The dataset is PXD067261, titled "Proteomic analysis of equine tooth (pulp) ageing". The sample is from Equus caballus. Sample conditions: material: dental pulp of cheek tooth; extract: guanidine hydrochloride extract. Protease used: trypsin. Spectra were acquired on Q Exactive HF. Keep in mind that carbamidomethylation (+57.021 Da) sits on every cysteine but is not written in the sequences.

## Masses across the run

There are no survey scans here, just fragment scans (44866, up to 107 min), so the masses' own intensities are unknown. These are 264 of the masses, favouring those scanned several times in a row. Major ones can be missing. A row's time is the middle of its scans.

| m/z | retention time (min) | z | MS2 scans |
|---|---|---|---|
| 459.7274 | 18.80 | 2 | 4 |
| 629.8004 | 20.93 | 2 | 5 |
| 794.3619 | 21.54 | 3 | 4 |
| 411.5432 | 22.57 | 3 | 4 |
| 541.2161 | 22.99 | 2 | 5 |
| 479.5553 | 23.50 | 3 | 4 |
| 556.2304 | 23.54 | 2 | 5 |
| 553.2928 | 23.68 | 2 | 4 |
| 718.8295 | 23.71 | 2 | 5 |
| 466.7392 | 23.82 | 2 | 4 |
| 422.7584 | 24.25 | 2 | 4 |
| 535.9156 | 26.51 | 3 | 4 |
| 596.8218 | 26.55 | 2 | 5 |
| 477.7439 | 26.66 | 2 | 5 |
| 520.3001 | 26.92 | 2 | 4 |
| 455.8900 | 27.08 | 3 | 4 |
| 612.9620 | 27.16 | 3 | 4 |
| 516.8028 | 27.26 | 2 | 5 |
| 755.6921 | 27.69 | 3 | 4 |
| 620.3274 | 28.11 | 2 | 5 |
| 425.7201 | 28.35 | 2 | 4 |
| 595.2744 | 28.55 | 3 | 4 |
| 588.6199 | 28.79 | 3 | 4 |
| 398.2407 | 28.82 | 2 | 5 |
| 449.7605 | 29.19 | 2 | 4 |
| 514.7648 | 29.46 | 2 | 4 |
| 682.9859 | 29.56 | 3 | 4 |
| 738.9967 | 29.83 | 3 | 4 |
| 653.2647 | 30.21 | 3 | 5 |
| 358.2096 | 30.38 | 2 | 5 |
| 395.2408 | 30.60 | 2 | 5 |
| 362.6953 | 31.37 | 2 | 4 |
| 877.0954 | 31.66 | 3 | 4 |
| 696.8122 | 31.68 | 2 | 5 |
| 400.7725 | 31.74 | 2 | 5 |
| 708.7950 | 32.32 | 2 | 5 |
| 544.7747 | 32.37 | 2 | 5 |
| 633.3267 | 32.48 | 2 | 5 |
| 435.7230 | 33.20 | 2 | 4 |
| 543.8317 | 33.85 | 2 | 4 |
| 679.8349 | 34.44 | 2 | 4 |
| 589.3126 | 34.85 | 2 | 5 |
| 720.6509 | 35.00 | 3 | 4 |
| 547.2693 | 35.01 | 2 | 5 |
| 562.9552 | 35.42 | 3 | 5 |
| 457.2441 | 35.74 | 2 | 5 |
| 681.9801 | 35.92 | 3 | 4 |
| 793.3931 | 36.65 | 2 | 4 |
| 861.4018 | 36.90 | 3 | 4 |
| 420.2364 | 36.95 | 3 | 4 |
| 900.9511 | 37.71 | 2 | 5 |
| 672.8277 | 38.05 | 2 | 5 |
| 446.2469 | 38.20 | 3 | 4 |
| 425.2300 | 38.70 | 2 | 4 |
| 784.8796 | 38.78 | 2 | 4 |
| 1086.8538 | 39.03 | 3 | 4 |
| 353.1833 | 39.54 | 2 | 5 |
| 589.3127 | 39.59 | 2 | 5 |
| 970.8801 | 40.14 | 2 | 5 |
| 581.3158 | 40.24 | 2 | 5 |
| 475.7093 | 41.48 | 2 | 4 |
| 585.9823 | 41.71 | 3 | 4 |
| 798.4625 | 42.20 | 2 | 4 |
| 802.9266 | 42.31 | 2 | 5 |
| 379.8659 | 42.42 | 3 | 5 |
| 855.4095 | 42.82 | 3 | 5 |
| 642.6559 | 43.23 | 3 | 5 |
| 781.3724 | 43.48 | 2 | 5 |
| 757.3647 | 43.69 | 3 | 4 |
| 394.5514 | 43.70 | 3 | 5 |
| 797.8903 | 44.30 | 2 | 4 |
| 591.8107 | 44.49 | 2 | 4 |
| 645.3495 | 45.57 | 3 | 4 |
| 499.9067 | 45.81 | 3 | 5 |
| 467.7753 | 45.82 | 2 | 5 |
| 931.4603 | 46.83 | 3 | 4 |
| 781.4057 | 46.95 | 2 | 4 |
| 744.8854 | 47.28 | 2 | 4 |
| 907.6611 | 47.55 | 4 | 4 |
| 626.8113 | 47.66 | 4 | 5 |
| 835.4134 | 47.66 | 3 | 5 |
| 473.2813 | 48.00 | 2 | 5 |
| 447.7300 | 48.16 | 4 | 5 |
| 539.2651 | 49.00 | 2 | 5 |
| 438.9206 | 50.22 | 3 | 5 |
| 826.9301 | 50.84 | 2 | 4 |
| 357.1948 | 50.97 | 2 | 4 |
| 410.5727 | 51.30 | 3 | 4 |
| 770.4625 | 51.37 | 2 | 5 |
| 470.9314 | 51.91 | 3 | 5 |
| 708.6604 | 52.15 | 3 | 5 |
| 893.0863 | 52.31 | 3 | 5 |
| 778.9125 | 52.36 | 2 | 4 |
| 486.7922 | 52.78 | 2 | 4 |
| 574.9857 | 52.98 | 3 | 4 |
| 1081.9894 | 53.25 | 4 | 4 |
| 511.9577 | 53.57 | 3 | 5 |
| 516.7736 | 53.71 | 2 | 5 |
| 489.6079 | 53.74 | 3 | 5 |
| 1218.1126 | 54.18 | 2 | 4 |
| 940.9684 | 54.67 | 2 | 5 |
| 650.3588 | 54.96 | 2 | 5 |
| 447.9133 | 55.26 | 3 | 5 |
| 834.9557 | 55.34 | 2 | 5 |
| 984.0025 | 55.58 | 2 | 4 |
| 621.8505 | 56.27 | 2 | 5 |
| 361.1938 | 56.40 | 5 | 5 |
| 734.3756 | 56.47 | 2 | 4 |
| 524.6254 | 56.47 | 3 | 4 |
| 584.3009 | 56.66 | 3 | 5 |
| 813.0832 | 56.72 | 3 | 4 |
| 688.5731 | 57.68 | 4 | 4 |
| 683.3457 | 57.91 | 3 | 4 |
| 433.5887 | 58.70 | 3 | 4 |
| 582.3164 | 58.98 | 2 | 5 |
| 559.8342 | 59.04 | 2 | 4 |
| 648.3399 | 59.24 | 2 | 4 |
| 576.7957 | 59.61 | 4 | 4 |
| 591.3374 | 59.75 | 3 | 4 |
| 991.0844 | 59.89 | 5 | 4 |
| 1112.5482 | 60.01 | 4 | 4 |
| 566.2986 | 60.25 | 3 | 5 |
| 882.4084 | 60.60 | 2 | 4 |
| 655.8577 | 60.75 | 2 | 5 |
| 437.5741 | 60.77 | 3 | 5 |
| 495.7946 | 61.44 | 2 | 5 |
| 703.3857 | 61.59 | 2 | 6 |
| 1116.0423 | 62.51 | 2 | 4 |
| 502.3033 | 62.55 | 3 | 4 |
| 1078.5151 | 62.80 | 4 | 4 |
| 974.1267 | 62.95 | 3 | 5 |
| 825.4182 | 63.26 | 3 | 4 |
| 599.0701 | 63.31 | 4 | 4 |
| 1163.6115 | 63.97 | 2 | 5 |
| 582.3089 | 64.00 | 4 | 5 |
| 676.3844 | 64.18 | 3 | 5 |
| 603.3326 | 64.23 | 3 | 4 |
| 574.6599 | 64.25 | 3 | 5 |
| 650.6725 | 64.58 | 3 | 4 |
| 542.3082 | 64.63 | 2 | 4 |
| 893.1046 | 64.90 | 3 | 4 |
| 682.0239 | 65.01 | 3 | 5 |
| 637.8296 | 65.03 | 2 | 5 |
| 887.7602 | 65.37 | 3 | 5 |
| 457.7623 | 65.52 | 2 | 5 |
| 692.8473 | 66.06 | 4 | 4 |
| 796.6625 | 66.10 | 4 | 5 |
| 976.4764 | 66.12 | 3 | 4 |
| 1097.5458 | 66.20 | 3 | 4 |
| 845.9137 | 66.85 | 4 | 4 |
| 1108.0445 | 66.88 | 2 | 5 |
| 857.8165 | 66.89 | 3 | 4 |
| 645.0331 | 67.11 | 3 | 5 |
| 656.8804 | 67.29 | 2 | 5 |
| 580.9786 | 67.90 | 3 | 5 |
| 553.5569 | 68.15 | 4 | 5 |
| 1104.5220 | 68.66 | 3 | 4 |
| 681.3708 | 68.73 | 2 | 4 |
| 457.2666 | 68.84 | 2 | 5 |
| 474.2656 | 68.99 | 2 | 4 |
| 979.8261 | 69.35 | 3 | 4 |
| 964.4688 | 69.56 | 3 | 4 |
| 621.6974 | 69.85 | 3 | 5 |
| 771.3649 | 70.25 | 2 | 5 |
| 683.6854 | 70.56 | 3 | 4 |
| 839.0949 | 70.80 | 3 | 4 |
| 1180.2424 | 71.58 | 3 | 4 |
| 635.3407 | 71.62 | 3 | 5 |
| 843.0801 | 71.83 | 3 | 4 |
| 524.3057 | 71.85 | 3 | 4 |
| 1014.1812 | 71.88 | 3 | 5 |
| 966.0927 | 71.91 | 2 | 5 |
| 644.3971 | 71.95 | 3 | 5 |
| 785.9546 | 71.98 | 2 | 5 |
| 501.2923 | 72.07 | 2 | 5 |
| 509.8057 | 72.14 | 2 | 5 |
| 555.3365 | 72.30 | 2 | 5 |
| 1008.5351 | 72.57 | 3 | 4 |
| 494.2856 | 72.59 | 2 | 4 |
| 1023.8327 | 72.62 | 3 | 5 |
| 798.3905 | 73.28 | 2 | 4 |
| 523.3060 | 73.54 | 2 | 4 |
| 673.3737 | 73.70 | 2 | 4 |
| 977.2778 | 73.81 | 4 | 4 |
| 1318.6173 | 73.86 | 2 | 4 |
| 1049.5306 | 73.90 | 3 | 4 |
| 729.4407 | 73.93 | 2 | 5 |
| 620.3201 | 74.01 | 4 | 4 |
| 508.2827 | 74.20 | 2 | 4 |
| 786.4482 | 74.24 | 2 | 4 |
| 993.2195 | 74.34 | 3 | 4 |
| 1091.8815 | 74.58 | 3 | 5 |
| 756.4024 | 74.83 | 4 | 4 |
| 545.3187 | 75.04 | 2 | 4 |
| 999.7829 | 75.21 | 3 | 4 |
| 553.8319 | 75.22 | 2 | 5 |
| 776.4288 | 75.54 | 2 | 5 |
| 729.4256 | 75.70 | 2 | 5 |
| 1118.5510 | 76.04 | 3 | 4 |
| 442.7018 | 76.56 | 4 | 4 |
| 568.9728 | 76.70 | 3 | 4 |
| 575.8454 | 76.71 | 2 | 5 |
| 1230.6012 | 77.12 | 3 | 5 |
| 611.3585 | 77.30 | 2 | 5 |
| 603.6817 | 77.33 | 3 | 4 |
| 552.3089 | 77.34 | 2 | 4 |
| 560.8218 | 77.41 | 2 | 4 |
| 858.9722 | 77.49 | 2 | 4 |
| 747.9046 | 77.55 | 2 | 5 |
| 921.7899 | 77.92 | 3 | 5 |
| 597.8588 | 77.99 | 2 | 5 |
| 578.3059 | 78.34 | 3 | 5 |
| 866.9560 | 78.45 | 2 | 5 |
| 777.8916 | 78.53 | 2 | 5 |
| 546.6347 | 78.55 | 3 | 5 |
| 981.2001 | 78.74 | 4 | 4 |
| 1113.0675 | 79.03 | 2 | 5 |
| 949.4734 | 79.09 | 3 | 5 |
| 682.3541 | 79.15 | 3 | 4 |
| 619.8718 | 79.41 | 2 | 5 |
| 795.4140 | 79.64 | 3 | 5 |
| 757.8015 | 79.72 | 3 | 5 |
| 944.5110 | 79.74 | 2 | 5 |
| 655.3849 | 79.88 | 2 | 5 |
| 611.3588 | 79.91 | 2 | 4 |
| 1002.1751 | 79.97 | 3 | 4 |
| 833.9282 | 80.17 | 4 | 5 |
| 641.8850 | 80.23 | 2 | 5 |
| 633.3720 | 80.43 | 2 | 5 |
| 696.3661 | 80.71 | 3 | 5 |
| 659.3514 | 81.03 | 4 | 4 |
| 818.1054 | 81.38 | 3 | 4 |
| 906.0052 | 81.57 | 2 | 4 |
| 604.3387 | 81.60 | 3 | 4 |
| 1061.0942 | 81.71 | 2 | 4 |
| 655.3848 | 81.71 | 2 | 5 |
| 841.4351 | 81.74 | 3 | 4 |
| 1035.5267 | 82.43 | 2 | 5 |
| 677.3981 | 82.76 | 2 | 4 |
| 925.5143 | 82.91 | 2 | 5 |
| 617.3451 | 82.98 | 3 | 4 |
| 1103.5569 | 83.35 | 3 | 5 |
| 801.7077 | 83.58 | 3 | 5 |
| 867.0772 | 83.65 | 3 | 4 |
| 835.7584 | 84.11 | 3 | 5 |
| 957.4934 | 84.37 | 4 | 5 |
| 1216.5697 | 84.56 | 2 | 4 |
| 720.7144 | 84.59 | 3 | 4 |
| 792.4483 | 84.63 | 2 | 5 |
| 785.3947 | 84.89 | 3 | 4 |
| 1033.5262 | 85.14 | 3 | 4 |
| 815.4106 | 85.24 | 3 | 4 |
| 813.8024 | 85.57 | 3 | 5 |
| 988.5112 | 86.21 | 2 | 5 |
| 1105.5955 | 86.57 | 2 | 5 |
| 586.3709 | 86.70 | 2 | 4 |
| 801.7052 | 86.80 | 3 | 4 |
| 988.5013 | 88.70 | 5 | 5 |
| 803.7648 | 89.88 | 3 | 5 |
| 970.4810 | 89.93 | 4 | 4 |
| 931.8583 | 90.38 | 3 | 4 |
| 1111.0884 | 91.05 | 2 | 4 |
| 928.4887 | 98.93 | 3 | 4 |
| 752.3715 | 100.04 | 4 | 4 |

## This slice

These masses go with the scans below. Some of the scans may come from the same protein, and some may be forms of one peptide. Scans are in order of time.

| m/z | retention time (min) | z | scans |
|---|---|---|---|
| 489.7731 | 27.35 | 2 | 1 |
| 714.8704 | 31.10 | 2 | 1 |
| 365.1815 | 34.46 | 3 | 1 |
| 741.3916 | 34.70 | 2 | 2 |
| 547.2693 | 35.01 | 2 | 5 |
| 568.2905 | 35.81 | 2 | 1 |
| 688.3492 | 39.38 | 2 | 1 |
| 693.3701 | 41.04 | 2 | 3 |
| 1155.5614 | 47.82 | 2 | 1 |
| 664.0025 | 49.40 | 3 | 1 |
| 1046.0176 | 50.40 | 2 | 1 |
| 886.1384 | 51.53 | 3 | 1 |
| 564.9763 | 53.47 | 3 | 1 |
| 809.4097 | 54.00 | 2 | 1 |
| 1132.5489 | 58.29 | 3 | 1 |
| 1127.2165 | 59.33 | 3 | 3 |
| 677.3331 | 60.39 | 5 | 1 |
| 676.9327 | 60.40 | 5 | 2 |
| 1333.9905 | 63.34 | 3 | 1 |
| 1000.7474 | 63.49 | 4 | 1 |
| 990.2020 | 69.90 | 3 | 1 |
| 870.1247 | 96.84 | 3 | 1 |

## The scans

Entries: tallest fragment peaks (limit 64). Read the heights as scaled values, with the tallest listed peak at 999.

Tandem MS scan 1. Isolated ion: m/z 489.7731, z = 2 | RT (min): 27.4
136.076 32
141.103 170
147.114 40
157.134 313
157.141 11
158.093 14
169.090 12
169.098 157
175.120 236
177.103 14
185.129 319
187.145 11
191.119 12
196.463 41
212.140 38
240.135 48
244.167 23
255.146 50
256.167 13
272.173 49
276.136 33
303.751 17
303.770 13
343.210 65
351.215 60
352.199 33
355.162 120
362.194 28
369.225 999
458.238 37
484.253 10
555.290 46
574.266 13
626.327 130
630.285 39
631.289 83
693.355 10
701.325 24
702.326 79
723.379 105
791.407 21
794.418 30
Proposed sequence: ALAPAADPPR 0.99
Protein: PDZ and LIM domain protein 7 (PDLIM7, A0A5F5PGQ0)
Fragment ions: 141.103 -> internal AP-28 | 157.134 -> a2 | 158.093 -> y1-17 | 169.098 -> internal AP | 175.120 -> y1 | 185.129 -> b2 | 240.135 -> internal APA | 255.146 -> y2-17 | 256.167 -> b3 | 272.173 -> y2 | 351.215 -> y3-18 | 352.199 -> y3-17 | 355.162 -> internal PAAD | 362.194 -> y7(2+) | 369.225 -> y3 | 484.253 -> y4 | 555.290 -> y5 | 626.327 -> y6 | 723.379 -> y7 | 794.418 -> y8

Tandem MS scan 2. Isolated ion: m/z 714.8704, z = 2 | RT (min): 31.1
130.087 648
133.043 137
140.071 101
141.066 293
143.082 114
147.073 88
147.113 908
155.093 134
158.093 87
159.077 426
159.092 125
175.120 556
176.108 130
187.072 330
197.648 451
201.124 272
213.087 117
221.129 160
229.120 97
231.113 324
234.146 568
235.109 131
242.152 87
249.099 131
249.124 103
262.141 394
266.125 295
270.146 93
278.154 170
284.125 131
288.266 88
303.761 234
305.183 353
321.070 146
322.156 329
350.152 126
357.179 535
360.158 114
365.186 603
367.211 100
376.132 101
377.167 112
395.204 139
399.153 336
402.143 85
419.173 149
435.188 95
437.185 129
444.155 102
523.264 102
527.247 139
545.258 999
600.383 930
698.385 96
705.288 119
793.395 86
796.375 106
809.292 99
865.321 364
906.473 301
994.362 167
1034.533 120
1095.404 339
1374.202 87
Proposed sequence: SAVHQLCQSLASK 0.99
Protein: Dihydropteridine reductase (QDPR, A0A9L0RIL5)
Fragment ions: 130.087 -> y1-17 | 133.043 -> imm C(cam) | 141.066 -> b2-18 | 147.113 -> y1 | 159.077 -> b2 | 234.146 -> y2 | 305.183 -> y3 | 367.211 -> a4 | 376.132 -> internal CQS | 395.204 -> b4 | 523.264 -> b5 | 793.395 -> y7 | 796.375 -> b7 | 906.473 -> y8 | 1034.533 -> y9
Probably mixed in: ADFTECCPADDK (2+, m/z 714.78): 187.072 -> b2 | 262.141 -> y2 | 377.167 -> y3 | 435.188 -> b4 | 545.258 -> y5 | 705.288 -> y6 | 865.321 -> y7 | 994.362 -> y8 | 1095.404 -> y9

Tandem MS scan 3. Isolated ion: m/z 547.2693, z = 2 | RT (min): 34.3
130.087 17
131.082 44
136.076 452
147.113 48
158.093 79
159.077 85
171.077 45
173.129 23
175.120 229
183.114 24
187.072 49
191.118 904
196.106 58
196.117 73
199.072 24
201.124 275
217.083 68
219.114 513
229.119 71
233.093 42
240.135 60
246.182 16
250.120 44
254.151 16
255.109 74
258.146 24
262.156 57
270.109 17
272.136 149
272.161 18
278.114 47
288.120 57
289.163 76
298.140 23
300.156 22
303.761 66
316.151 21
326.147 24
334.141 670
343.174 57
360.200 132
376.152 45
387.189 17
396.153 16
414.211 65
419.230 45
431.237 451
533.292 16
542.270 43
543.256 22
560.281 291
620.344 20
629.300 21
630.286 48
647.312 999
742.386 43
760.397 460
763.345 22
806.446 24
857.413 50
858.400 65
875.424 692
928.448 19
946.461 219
Proposed sequence: FADLSEAANR 0.99
Protein: Vimentin (VIM, F7B5C4)
Fragment ions: 158.093 -> y1-17 | 159.077 -> internal AD-28 | 173.129 -> internal LS-28 | 175.120 -> y1 | 183.114 -> internal LS-18 | 187.072 -> internal AD | 191.118 -> a2 | 199.072 -> internal SE-18 | 201.124 -> internal LS | 217.083 -> internal SE | 219.114 -> b2 | 229.119 -> internal DL | 270.109 -> internal SEA-18 | 272.136 -> y2-17 | 288.120 -> internal SEA | 289.163 -> y2 | 298.140 -> internal DLS-18 | 300.156 -> internal ADL | 316.151 -> internal DLS | 334.141 -> b3 | 343.174 -> y3-17 | 360.200 -> y3 | 387.189 -> internal ADLS | 414.211 -> y4-17 | 431.237 -> y4 | 542.270 -> y5-18 | 543.256 -> y5-17 | 560.281 -> y5 | 629.300 -> y6-18 | 630.286 -> y6-17 | 647.312 -> y6 | 742.386 -> y7-18 | 760.397 -> y7 | 857.413 -> y8-18 | 858.400 -> y8-17 | 875.424 -> y8 | 928.448 -> y9-18 | 946.461 -> y9

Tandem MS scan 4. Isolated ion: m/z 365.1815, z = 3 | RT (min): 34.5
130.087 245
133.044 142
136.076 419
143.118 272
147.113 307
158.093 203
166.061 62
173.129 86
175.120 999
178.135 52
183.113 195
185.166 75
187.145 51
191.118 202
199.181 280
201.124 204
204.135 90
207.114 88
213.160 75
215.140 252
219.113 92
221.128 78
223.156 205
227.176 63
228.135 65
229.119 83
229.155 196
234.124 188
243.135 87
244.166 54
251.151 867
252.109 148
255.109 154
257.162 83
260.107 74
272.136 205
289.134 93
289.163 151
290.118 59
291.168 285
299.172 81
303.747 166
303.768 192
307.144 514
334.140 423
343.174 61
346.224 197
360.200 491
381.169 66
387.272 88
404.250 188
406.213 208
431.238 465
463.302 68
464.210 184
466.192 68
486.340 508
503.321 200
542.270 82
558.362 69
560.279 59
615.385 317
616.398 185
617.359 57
The same neutral mass as scan 3, in a different charge state and at about the same time. Recurring here: scan 3's b2, b3, y1, y2, y3, y4 and y5.
Proposed sequence: FADLSEAANR 0.99
Protein: Vimentin (VIM, F7B5C4)
Fragment ions: 158.093 -> y1-17 | 175.120 -> y1 | 191.118 -> a2 | 219.113 -> b2 | 272.136 -> y2-17 | 289.163 -> y2 | 334.140 -> b3 | 343.174 -> y3-17 | 360.200 -> y3 | 431.238 -> y4 | 542.270 -> y5-18 | 560.279 -> y5

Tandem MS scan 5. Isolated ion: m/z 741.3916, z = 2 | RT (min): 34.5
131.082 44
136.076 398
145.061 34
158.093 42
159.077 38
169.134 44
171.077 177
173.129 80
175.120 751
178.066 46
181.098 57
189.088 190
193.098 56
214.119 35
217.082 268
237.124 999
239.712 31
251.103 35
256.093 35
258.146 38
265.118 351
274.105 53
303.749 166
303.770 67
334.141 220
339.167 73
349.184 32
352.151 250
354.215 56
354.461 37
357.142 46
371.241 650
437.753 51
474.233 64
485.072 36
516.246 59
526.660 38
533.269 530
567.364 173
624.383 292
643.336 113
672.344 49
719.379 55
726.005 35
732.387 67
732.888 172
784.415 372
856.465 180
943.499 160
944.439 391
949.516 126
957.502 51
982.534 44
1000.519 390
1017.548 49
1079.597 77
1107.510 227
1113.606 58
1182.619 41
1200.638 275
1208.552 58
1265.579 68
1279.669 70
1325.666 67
Proposed sequence: TYSLGSALRPSSSR 0.90
Protein: Vimentin (VIM, F7B5C4)
Fragment ions: 131.082 -> internal SA-28 | 136.076 -> imm Y | 145.061 -> internal GS | 158.093 -> y1-17 | 159.077 -> internal SA | 175.120 -> y1 | 237.124 -> a2 | 251.103 -> internal YS | 258.146 -> internal SLG | 265.118 -> b2 | 334.141 -> b3-18 | 349.184 -> y3 | 352.151 -> b3 | 516.246 -> y5-17 | 533.269 -> y5 | 672.344 -> y6-17 | 732.387 -> prec-18(2+) | 856.465 -> y8-17 | 943.499 -> y9-17 | 949.516 -> b9 | 1000.519 -> y10-17 | 1017.548 -> y10 | 1113.606 -> y11-17 | 1200.638 -> y12-17
Probably mixed in: SEGTYCCGPVPVR (2+, m/z 741.33): 217.082 -> b2 | 274.105 -> b3 | 371.241 -> y3 | 567.364 -> y5 | 624.383 -> y6 | 784.415 -> y7 | 1107.510 -> y9 | 1208.552 -> y10 | 1265.579 -> y11

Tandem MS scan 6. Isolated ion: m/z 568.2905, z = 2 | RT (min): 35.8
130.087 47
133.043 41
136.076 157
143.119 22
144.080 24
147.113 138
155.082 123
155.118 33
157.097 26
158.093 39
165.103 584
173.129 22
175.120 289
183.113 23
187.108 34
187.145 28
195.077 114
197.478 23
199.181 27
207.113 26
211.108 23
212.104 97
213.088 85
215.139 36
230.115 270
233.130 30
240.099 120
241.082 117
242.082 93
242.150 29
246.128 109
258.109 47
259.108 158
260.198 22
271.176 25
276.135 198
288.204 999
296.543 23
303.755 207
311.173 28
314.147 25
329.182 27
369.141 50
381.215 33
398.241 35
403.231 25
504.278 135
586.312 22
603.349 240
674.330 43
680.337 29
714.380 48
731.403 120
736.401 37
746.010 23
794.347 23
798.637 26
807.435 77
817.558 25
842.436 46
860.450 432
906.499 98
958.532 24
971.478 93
Proposed sequence: FQEQVTDLR 0.99
Protein: Nucleoprotein TPR (TPR, F6Y257)
Fragment ions: 158.093 -> y1-17 | 175.120 -> y1 | 230.115 -> internal QE-28 | 240.099 -> internal QE-18 | 258.109 -> internal QE | 259.108 -> b2-17 | 271.176 -> y2-17 | 276.135 -> b2 | 288.204 -> y2 | 311.173 -> internal QVT-18 | 329.182 -> internal QVT | 403.231 -> y3 | 504.278 -> y4 | 603.349 -> y5 | 714.380 -> y6-17 | 731.403 -> y6 | 842.436 -> y7-18 | 860.450 -> y7 | 971.478 -> y8-17

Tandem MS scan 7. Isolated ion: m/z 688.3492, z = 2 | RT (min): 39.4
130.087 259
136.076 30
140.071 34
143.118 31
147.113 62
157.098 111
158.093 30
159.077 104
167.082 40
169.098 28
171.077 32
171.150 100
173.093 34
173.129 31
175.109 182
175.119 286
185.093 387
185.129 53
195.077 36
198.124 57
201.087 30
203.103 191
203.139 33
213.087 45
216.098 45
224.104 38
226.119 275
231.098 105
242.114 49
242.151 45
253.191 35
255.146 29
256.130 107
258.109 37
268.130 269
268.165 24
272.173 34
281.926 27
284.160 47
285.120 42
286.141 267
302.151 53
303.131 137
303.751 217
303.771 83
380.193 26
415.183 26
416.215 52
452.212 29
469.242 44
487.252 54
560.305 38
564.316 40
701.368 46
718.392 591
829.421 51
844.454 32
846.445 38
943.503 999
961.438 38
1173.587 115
Proposed sequence: TTTEPQPGFLER 0.99
Protein: Transmembrane protein 43 (TMEM43, A0A3Q2I1L2)
Fragment ions: 158.093 -> y1-17 | 175.109 -> a2 | 175.119 -> y1 | 185.093 -> b2-18 | 198.124 -> internal PQ-28 | 203.103 -> b2 | 213.087 -> internal TE-18 | 226.119 -> internal PQ | 231.098 -> internal TE | 286.141 -> b3-18 | 302.151 -> internal PGF | 380.193 -> internal PQPG | 415.183 -> b4-18 | 452.212 -> internal EPQP | 564.316 -> y4 | 701.368 -> y6-17 | 718.392 -> y6 | 829.421 -> y7-17 | 846.445 -> y7 | 943.503 -> y8 | 1173.587 -> y10

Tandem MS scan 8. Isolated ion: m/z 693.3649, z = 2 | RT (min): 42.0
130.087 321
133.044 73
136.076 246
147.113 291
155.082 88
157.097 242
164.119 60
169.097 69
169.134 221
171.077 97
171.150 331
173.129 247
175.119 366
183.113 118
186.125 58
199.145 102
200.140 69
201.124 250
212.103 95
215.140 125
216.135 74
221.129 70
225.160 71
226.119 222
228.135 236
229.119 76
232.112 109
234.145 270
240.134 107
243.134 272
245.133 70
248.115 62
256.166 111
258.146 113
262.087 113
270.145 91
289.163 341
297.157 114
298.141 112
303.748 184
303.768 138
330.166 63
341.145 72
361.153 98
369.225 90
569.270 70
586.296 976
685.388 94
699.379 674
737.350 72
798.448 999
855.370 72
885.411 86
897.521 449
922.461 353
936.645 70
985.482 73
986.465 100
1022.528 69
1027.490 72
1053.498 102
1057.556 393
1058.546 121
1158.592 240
Proposed sequence: AGVTCVVLPAENR 0.99
Protein: Lon protease homolog, mitochondrial (LONP1, A0A9L0SRM0)
Fragment ions: 133.044 -> imm C(cam) | 157.097 -> internal GV | 169.097 -> internal PA | 171.150 -> internal VV-28 | 173.129 -> internal VT-28 | 175.119 -> y1 | 183.113 -> internal VT-18 | 199.145 -> internal VV | 200.140 -> a3 | 201.124 -> internal VT | 228.135 -> b3 | 240.134 -> internal GVT-18 | 258.146 -> internal GVT | 262.087 -> internal TC | 289.163 -> y2 | 298.141 -> internal PAE | 361.153 -> internal VTC | 569.270 -> y5-17 | 586.296 -> y5 | 699.379 -> y6 | 798.448 -> y7 | 897.521 -> y8 | 1057.556 -> y9 | 1158.592 -> y10

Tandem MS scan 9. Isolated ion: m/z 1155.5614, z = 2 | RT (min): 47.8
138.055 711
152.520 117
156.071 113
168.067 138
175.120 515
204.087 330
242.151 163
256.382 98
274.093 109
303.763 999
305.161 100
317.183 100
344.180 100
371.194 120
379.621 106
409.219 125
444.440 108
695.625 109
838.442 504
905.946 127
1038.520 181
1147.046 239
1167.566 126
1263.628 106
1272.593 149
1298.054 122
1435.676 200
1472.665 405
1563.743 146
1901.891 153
Proposed sequence: LQEEMVQREEAESTLQSFR 0.90
Protein: Vimentin (VIM, F7B5C4)
Fragment ions: 175.120 -> y1 | 242.151 -> b2 | 305.161 -> y2-17 | 371.194 -> b3 | 409.219 -> y3 | 838.442 -> y7 | 905.946 -> y15(2+) | 1038.520 -> y9 | 1147.046 -> prec-17(2+) | 1167.566 -> y10 | 1272.593 -> b10 | 1435.676 -> y12-17 | 1472.665 -> b12 | 1563.743 -> y13-17 | 1901.891 -> b16

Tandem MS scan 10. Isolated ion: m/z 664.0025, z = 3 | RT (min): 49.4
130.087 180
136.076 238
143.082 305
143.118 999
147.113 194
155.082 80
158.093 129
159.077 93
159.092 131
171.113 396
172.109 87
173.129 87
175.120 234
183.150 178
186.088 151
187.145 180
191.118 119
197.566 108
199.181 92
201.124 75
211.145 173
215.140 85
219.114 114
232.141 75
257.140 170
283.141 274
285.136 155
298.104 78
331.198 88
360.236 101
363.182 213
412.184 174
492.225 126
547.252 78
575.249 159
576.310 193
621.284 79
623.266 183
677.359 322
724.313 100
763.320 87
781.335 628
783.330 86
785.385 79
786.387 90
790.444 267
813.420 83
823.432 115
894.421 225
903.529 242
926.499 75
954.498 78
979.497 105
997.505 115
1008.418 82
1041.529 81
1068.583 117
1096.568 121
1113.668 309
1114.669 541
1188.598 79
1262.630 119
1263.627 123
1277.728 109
Proposed sequence: AASDAGVRPATVLGTMEMGR 0.99
Protein: NADP-dependent oxidoreductase domain-containing protein (F7C0U4)
Fragment ions: 143.082 -> b2 | 158.093 -> y1-17 | 175.120 -> y1 | 232.141 -> y2 | 363.182 -> y3 | 492.225 -> y4 | 623.266 -> y5 | 724.313 -> y6 | 763.320 -> y7-18 | 781.335 -> y7 | 823.432 -> y16(2+) | 894.421 -> y8 | 979.497 -> b11-18 | 997.505 -> b11 | 1068.583 -> a12 | 1096.568 -> b12 | 1262.630 -> y12 | 1263.627 -> y12 13C
Probably mixed in: GLEPGQEYPILLTSEKGR (3+, m/z 663.02): 171.113 -> b2 | 360.236 -> y3 | 576.310 -> y5 | 677.359 -> y6 | 790.444 -> y7 | 903.529 -> y8 | 1113.668 -> y10

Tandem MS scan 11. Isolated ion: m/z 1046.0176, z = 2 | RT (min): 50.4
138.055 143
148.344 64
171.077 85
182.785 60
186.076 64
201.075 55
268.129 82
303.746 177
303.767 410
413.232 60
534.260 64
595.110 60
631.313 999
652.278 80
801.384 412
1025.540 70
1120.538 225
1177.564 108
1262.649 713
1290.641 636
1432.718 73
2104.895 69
Proposed sequence: unknown

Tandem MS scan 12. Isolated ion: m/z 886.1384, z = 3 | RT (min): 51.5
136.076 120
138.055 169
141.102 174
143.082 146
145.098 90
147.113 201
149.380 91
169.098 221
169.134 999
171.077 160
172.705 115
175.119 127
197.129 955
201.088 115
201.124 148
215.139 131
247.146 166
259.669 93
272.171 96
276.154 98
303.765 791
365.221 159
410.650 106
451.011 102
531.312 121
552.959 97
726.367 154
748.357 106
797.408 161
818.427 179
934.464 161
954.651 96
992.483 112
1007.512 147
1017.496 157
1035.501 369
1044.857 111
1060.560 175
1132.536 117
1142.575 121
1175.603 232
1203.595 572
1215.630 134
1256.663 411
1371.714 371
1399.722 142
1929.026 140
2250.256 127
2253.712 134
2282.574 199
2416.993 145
Proposed sequence: RSSTSQTVSTPAPVPVIESAEAIEAK at M+1 0.90
Protein: Nucleoprotein TPR (TPR, F6Y257)
Fragment ions: 147.113 -> y1 | 201.124 -> y2-17 | 365.221 -> internal PAPV | 531.312 -> y5 | 748.357 -> b7 | 818.427 -> y8 | 934.464 -> b9 | 1007.512 -> a10 | 1017.496 -> b10-18 | 1035.501 -> b10 | 1060.560 -> y10 | 1142.575 -> y11-17 | 1175.603 -> a12 | 1203.595 -> b12 | 1256.663 -> y12 | 1371.714 -> a14 | 1399.722 -> b14

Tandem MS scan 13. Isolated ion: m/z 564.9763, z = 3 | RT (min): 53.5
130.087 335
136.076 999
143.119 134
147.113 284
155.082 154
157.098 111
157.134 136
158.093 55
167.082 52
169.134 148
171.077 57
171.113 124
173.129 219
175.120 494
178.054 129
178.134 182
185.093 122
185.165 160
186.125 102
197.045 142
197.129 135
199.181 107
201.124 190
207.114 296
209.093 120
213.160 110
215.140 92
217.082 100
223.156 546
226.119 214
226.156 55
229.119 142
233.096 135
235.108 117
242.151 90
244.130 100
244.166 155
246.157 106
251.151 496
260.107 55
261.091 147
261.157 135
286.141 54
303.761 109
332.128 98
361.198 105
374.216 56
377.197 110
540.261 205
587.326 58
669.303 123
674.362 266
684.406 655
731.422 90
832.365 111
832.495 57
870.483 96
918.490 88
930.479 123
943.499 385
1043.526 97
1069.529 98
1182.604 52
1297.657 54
Proposed sequence: VGLTELHPDVFAAAPR 0.90
Protein: Large ribosomal subunit protein uL4m (MRPL4, F6WYA2)
Fragment ions: 157.098 -> b2 | 158.093 -> y1-17 | 175.120 -> y1 | 731.422 -> y7 | 943.499 -> y9

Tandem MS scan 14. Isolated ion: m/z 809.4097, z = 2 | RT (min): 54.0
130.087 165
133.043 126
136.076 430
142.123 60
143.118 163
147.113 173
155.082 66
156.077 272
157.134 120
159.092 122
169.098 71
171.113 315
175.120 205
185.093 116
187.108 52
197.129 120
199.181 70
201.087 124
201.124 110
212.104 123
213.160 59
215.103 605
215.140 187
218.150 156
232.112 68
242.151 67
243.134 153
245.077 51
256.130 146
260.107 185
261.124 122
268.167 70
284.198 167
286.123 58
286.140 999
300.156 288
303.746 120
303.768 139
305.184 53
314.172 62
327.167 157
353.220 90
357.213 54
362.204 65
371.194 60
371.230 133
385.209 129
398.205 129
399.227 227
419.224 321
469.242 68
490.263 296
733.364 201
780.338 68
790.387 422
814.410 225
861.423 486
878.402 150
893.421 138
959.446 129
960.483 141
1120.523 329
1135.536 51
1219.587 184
Proposed sequence: VDAIVCVAGGWAGGSAK 0.99
Protein: Dihydropteridine reductase (QDPR, A0A9L0RIL5)
Fragment ions: 130.087 -> y1-17 | 133.043 -> imm C(cam) | 147.113 -> y1 | 159.092 -> imm W | 187.108 -> a2 | 201.124 -> y2-17 | 213.160 -> internal IV | 215.103 -> b2 | 218.150 -> y2 | 232.112 -> internal VC-28 | 260.107 -> internal VC | 284.198 -> internal AIV | 286.140 -> b3 | 300.156 -> internal DAI | 305.184 -> y3 | 362.204 -> y4 | 371.230 -> a4 | 399.227 -> b4 | 419.224 -> y5 | 490.263 -> y6 | 733.364 -> y8 | 790.387 -> y9 | 861.423 -> y10 | 960.483 -> y11 | 1120.523 -> y12 | 1219.587 -> y13
Probably mixed in: VAAEILEIADTSSGDK (2+, m/z 809.92): 171.113 -> b2 | 242.151 -> b3 | 371.194 -> b4 | 780.338 -> y8 | 893.421 -> y9

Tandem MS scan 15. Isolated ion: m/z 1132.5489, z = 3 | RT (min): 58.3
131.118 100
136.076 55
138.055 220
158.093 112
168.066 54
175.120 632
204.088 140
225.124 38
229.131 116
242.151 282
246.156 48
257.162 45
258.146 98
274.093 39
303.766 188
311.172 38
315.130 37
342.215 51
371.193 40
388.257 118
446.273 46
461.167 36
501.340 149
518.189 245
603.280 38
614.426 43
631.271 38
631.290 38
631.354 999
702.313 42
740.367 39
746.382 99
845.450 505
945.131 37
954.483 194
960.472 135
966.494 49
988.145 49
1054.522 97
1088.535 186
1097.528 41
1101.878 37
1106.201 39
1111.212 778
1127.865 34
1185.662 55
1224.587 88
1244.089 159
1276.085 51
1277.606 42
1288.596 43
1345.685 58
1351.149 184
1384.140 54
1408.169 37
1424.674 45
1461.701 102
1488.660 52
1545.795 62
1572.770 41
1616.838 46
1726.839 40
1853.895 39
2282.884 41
Relative to scan 9, this peptide measures about 1085.52 Da heavier. Recurring here: scan 9's b2, b3 and y1.
Proposed sequence: LQEEM[Oxidation]VQREEAESTLQSFRQDVDNASLAR 0.90
Protein: Vimentin (VIM, F7B5C4)
Fragment ions: 158.093 -> y1-17 | 175.120 -> y1 | 225.124 -> b2-17 | 229.131 -> y2-17 | 242.151 -> b2 | 246.156 -> y2 | 342.215 -> y3-17 | 371.193 -> b3 | 446.273 -> y4 | 631.354 -> y6 | 746.382 -> y7 | 845.450 -> y8 | 954.483 -> y17(2+) | 960.472 -> y9 | 1054.522 -> y19(2+) | 1088.535 -> y10 | 1111.212 -> prec-64(3+) | 1224.587 -> b10-64 | 1276.085 -> b21(2+) | 1288.596 -> b10 | 1424.674 -> b12-64 | 1461.701 -> y13-17 | 1488.660 -> b12 | 1853.895 -> b16-64

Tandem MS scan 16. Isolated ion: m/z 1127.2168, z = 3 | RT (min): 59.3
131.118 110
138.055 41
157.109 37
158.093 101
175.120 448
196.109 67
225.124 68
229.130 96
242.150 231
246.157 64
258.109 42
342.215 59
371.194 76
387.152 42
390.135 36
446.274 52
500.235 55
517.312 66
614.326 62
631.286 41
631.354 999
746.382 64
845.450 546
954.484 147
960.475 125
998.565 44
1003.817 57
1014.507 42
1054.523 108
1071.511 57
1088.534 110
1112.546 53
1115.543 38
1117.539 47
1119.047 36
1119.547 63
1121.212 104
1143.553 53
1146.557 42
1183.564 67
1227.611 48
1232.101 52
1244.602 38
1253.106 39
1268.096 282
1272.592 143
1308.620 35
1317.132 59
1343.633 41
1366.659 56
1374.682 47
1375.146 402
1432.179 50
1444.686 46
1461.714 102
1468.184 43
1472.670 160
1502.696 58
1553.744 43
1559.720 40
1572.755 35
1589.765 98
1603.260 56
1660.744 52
Against scan 15, this peptide measures about 16.00 Da lighter. Shared peaks include that scan's y4, y6, y7, y8, y9, y10, y17(2+) and y19(2+). Moved by the same mass, divided by the ion's charge: scan 15's b10 to 1272.592, b12 to 1472.670, b21(2+) to 1268.096.
Proposed sequence: LQEEMVQREEAESTLQSFRQDVDNASLAR 0.99
Protein: Vimentin (VIM, F7B5C4)
Fragment ions: 157.109 -> y1-18 | 158.093 -> y1-17 | 175.120 -> y1 | 225.124 -> b2-17 | 229.130 -> y2-17 | 242.150 -> b2 | 246.157 -> y2 | 258.109 -> internal QE | 342.215 -> y3-17 | 371.194 -> b3 | 387.152 -> internal QEE | 390.135 -> internal EEM | 446.274 -> y4 | 500.235 -> b4 | 517.312 -> y5 | 614.326 -> y6-17 | 631.354 -> y6 | 746.382 -> y7 | 845.450 -> y8 | 954.484 -> y17(2+) | 960.475 -> y9 | 1003.817 -> y26(3+) | 1014.507 -> b8 | 1054.523 -> y19(2+) | 1071.511 -> y10-17 | 1088.534 -> y10 | 1119.047 -> y20(2+) | 1119.547 -> y20(2+) 13C | 1121.212 -> prec-18(3+) | 1143.553 -> b9 | 1146.557 -> b19(2+) | 1183.564 -> y21(2+) | 1227.611 -> y11-17 | 1244.602 -> a10 | 1253.106 -> y22-17(2+) | 1268.096 -> b21(2+) | 1272.592 -> b10 | 1308.620 -> b22-18(2+) | 1317.132 -> y23-17(2+) | 1343.633 -> b11 | 1366.659 -> y24-17(2+) | 1374.682 -> y12-17 | 1375.146 -> b23(2+) | 1444.686 -> a12 | 1461.714 -> y13-17 | 1472.670 -> b12 | 1502.696 -> b26-17(2+) | 1589.765 -> y14-17 | 1603.260 -> b28(2+) | 1660.744 -> b14

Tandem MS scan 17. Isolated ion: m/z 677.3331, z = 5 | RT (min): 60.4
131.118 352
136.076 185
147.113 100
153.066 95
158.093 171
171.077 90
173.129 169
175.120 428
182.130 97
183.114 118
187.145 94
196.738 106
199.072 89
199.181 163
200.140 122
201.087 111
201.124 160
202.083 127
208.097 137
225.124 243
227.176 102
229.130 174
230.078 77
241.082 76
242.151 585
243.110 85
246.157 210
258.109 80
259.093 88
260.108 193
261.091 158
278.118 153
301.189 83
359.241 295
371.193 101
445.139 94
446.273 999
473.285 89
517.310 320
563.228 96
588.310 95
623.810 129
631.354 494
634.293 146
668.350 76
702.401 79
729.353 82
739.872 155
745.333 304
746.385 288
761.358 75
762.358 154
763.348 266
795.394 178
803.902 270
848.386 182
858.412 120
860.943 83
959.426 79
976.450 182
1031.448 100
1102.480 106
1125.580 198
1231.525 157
Proposed sequence: LQEEMVQREEAESTLQSFRQDVDNASLAR at M+3 0.85 or none of these 0.15
Protein: Vimentin (VIM, F7B5C4)
Fragment ions: 158.093 -> y1-17 | 173.129 -> internal SL-28 | 175.120 -> y1 | 183.114 -> internal SL-18 | 201.087 -> internal EA | 201.124 -> internal SL | 202.083 -> internal DN-28 | 225.124 -> b2-17 | 229.130 -> y2-17 | 230.078 -> internal DN | 241.082 -> internal EE-18 | 242.151 -> b2 | 246.157 -> y2 | 258.109 -> internal QE | 259.093 -> internal EE | 261.091 -> internal EM | 359.241 -> y3 | 371.193 -> b3 | 446.273 -> y4 | 517.310 -> y5 | 631.354 -> y6 | 729.353 -> y7-17 | 739.872 -> y13(2+) | 746.385 -> y7 | 795.394 -> y14-17(2+) | 803.902 -> y14(2+) | 858.412 -> b7

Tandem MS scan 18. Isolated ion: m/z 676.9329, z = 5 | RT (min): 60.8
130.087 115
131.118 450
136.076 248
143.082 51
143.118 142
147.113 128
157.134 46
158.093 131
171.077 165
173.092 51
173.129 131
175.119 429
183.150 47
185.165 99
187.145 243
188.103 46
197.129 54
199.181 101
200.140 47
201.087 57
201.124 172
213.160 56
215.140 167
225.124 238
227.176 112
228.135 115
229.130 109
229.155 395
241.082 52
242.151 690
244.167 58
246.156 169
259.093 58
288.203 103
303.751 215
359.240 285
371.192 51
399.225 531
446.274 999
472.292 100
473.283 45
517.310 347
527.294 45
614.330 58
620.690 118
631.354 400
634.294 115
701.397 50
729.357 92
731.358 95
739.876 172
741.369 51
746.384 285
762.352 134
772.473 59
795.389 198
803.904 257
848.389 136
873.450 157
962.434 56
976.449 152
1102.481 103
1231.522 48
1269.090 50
Proposed sequence: LQEEMVQREEAESTLQSFRQDVDNASLAR at M+1 0.90
Protein: Vimentin (VIM, F7B5C4)
Fragment ions: 158.093 -> y1-17 | 173.092 -> internal EA-28 | 173.129 -> internal SL-28 | 175.119 -> y1 | 187.145 -> internal TL-28 | 197.129 -> internal TL-18 | 200.140 -> internal VQ-28 | 201.087 -> internal EA | 201.124 -> internal SL | 215.140 -> internal TL | 225.124 -> b2-17 | 228.135 -> internal VQ | 229.130 -> y2-17 | 241.082 -> internal EE-18 | 242.151 -> b2 | 246.156 -> y2 | 259.093 -> internal EE | 359.240 -> y3 | 371.192 -> b3 | 446.274 -> y4 | 517.310 -> y5 | 614.330 -> y6-17 | 631.354 -> y6 | 729.357 -> y7-17 | 731.358 -> y13-17(2+) | 739.876 -> y13(2+) | 746.384 -> y7 | 795.389 -> y14-17(2+) | 803.904 -> y14(2+)

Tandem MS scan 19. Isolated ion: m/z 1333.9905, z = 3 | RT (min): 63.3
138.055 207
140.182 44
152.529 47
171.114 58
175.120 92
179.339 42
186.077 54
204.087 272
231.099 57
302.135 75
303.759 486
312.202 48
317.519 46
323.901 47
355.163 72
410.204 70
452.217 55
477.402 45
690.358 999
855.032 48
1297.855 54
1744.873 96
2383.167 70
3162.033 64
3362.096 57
Proposed sequence: TEAPTPASATPQEPWPGPTTPSPTSRPPWAVDPAFAER at M+2 0.60 or none of these 0.40
Protein: PDZ and LIM domain protein 7 (PDLIM7, A0A5F5PGQ0), if the peptide is right
Fragment ions: 175.120 -> y1 | 231.099 -> b2 | 302.135 -> b3 | 355.163 -> internal PQE | 452.217 -> internal PQEP | 690.358 -> y6

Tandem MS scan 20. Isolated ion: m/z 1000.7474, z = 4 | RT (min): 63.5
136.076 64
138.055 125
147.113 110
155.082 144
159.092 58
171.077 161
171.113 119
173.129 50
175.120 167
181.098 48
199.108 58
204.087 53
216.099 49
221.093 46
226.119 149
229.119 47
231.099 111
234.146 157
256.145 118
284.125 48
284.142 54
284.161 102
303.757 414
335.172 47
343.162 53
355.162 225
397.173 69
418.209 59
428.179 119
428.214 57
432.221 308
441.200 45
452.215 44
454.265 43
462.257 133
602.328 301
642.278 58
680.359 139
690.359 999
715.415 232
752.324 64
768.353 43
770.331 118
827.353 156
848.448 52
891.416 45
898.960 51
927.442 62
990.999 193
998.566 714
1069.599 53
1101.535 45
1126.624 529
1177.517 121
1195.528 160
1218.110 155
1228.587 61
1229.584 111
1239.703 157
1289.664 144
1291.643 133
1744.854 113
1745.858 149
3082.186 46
Proposed sequence: TEAPTPASATPQEPWPGPTTPSPTSRPPWAVDPAFAER at M+2 0.60 or none of these 0.40
Protein: PDZ and LIM domain protein 7 (PDLIM7, A0A5F5PGQ0), if the peptide is right
Fragment ions: 159.092 -> imm W | 175.120 -> y1 | 231.099 -> b2 | 284.125 -> b3-18 | 690.359 -> y6 | 898.960 -> y16(2+) | 927.442 -> b10 | 990.999 -> y18(2+)

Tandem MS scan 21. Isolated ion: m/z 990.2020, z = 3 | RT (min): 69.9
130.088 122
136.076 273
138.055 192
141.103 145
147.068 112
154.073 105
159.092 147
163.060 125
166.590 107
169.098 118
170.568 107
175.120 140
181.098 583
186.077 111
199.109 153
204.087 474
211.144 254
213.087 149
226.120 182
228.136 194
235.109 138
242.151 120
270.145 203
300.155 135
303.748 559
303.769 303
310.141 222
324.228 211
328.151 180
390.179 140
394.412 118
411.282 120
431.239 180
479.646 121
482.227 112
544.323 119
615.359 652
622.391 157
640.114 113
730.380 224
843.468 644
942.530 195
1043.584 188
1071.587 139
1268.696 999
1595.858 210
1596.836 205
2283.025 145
Proposed sequence: VQPLLAPDTPATPAPTEPQTVLDALQQR at M+1 0.90
Protein: Coiled-coil and C2 domain-containing protein 1B (CC2D1B, A0A9L0T2Q5)
Fragment ions: 175.120 -> y1 | 228.136 -> b2 | 270.145 -> internal TPA | 300.155 -> internal LDA | 310.141 -> internal PTE-18 | 324.228 -> internal PLL | 328.151 -> internal PTE | 431.239 -> y3 | 482.227 -> internal PDTPA | 544.323 -> y4 | 615.359 -> y5 | 622.391 -> b6 | 730.380 -> y6 | 843.468 -> y7 | 942.530 -> y8 | 1043.584 -> y9 | 1268.696 -> y11 | 1595.858 -> y14

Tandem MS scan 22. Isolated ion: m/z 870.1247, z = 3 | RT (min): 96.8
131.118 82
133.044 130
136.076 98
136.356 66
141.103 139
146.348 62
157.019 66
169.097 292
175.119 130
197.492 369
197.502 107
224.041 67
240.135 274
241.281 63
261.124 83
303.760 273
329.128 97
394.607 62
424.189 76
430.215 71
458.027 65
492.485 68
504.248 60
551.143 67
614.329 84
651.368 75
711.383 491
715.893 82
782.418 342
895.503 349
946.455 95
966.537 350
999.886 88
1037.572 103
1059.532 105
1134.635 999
Proposed sequence: FGEGLLEAELAALCPAALAPYYLR 0.90
Protein: Heat shock protein beta-6 (HSPB6, A0A3Q2HPI8)
Fragment ions: 133.044 -> imm C(cam) | 136.076 -> imm Y | 141.103 -> internal PA-28 | 169.097 -> internal PA | 175.119 -> y1 | 240.135 -> internal PAA | 261.124 -> internal PY | 329.128 -> internal CPA | 424.189 -> internal PYY | 504.248 -> b5 | 614.329 -> y4 | 711.383 -> y5 | 782.418 -> y6 | 895.503 -> y7 | 946.455 -> b9 | 966.537 -> y8 | 1037.572 -> y9 | 1059.532 -> b10 | 1134.635 -> y10

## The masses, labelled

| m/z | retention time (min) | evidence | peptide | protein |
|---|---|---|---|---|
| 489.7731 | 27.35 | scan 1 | ALAPAADPPR | PDLIM7 |
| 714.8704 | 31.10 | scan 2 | SAVHQLCQSLASK | QDPR |
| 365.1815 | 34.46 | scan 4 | FADLSEAANR | VIM |
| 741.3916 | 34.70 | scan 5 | TYSLGSALRPSSSR | VIM |
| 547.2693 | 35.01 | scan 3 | FADLSEAANR | VIM |
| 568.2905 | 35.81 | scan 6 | FQEQVTDLR | TPR |
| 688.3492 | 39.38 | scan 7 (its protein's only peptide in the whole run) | TTTEPQPGFLER | TMEM43 (rests on one peptide) |
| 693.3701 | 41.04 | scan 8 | AGVTCVVLPAENR | LONP1 |
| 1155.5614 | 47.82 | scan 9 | LQEEMVQREEAESTLQSFR | VIM |
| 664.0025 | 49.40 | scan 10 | AASDAGVRPATVLGTMEMGR | NADP-dependent oxidoreductase domain-containing protein (F7C0U4) |
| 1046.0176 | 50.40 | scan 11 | no label | - |
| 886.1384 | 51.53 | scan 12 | RSSTSQTVSTPAPVPVIESAEAIEAK at M+1 | TPR |
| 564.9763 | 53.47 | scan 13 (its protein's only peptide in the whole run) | VGLTELHPDVFAAAPR | MRPL4 (rests on one peptide) |
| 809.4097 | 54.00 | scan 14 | VDAIVCVAGGWAGGSAK | QDPR |
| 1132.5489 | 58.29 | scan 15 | LQEEM[Oxidation]VQREEAESTLQSFRQDVDNASLAR | VIM |
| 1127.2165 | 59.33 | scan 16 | LQEEMVQREEAESTLQSFRQDVDNASLAR | VIM |
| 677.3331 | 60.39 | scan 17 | LQEEMVQREEAESTLQSFRQDVDNASLAR at M+3 | VIM |
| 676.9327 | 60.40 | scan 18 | LQEEMVQREEAESTLQSFRQDVDNASLAR at M+1 | VIM |
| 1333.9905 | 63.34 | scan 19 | TEAPTPASATPQEPWPGPTTPSPTSRPPWAVDPAFAER at M+2 (uncertain) | PDLIM7, if the peptide is right |
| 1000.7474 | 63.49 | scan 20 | TEAPTPASATPQEPWPGPTTPSPTSRPPWAVDPAFAER at M+2 (uncertain) | PDLIM7, if the peptide is right |
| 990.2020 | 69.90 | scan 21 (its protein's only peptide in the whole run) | VQPLLAPDTPATPAPTEPQTVLDALQQR at M+1 | CC2D1B (rests on one peptide) |
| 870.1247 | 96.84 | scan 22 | FGEGLLEAELAALCPAALAPYYLR | HSPB6 |

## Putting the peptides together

- Scans 2 and 14: 2 peptides of Dihydropteridine reductase (QDPR, A0A9L0RIL5). These scans cover residues 78-94 and 136-148 of its 225 residues.
- Scans 3, 4, 5, 9, 15, 16, 17 and 18: 4 peptides of Vimentin (VIM, F7B5C4). These scans cover residues 37-50, 189-217 and 295-304 of its 471 residues.
- Scans 6 and 12: 2 peptides of Nucleoprotein TPR (TPR, F6Y257). These scans cover residues 720-745 and 776-784 of its 2443 residues.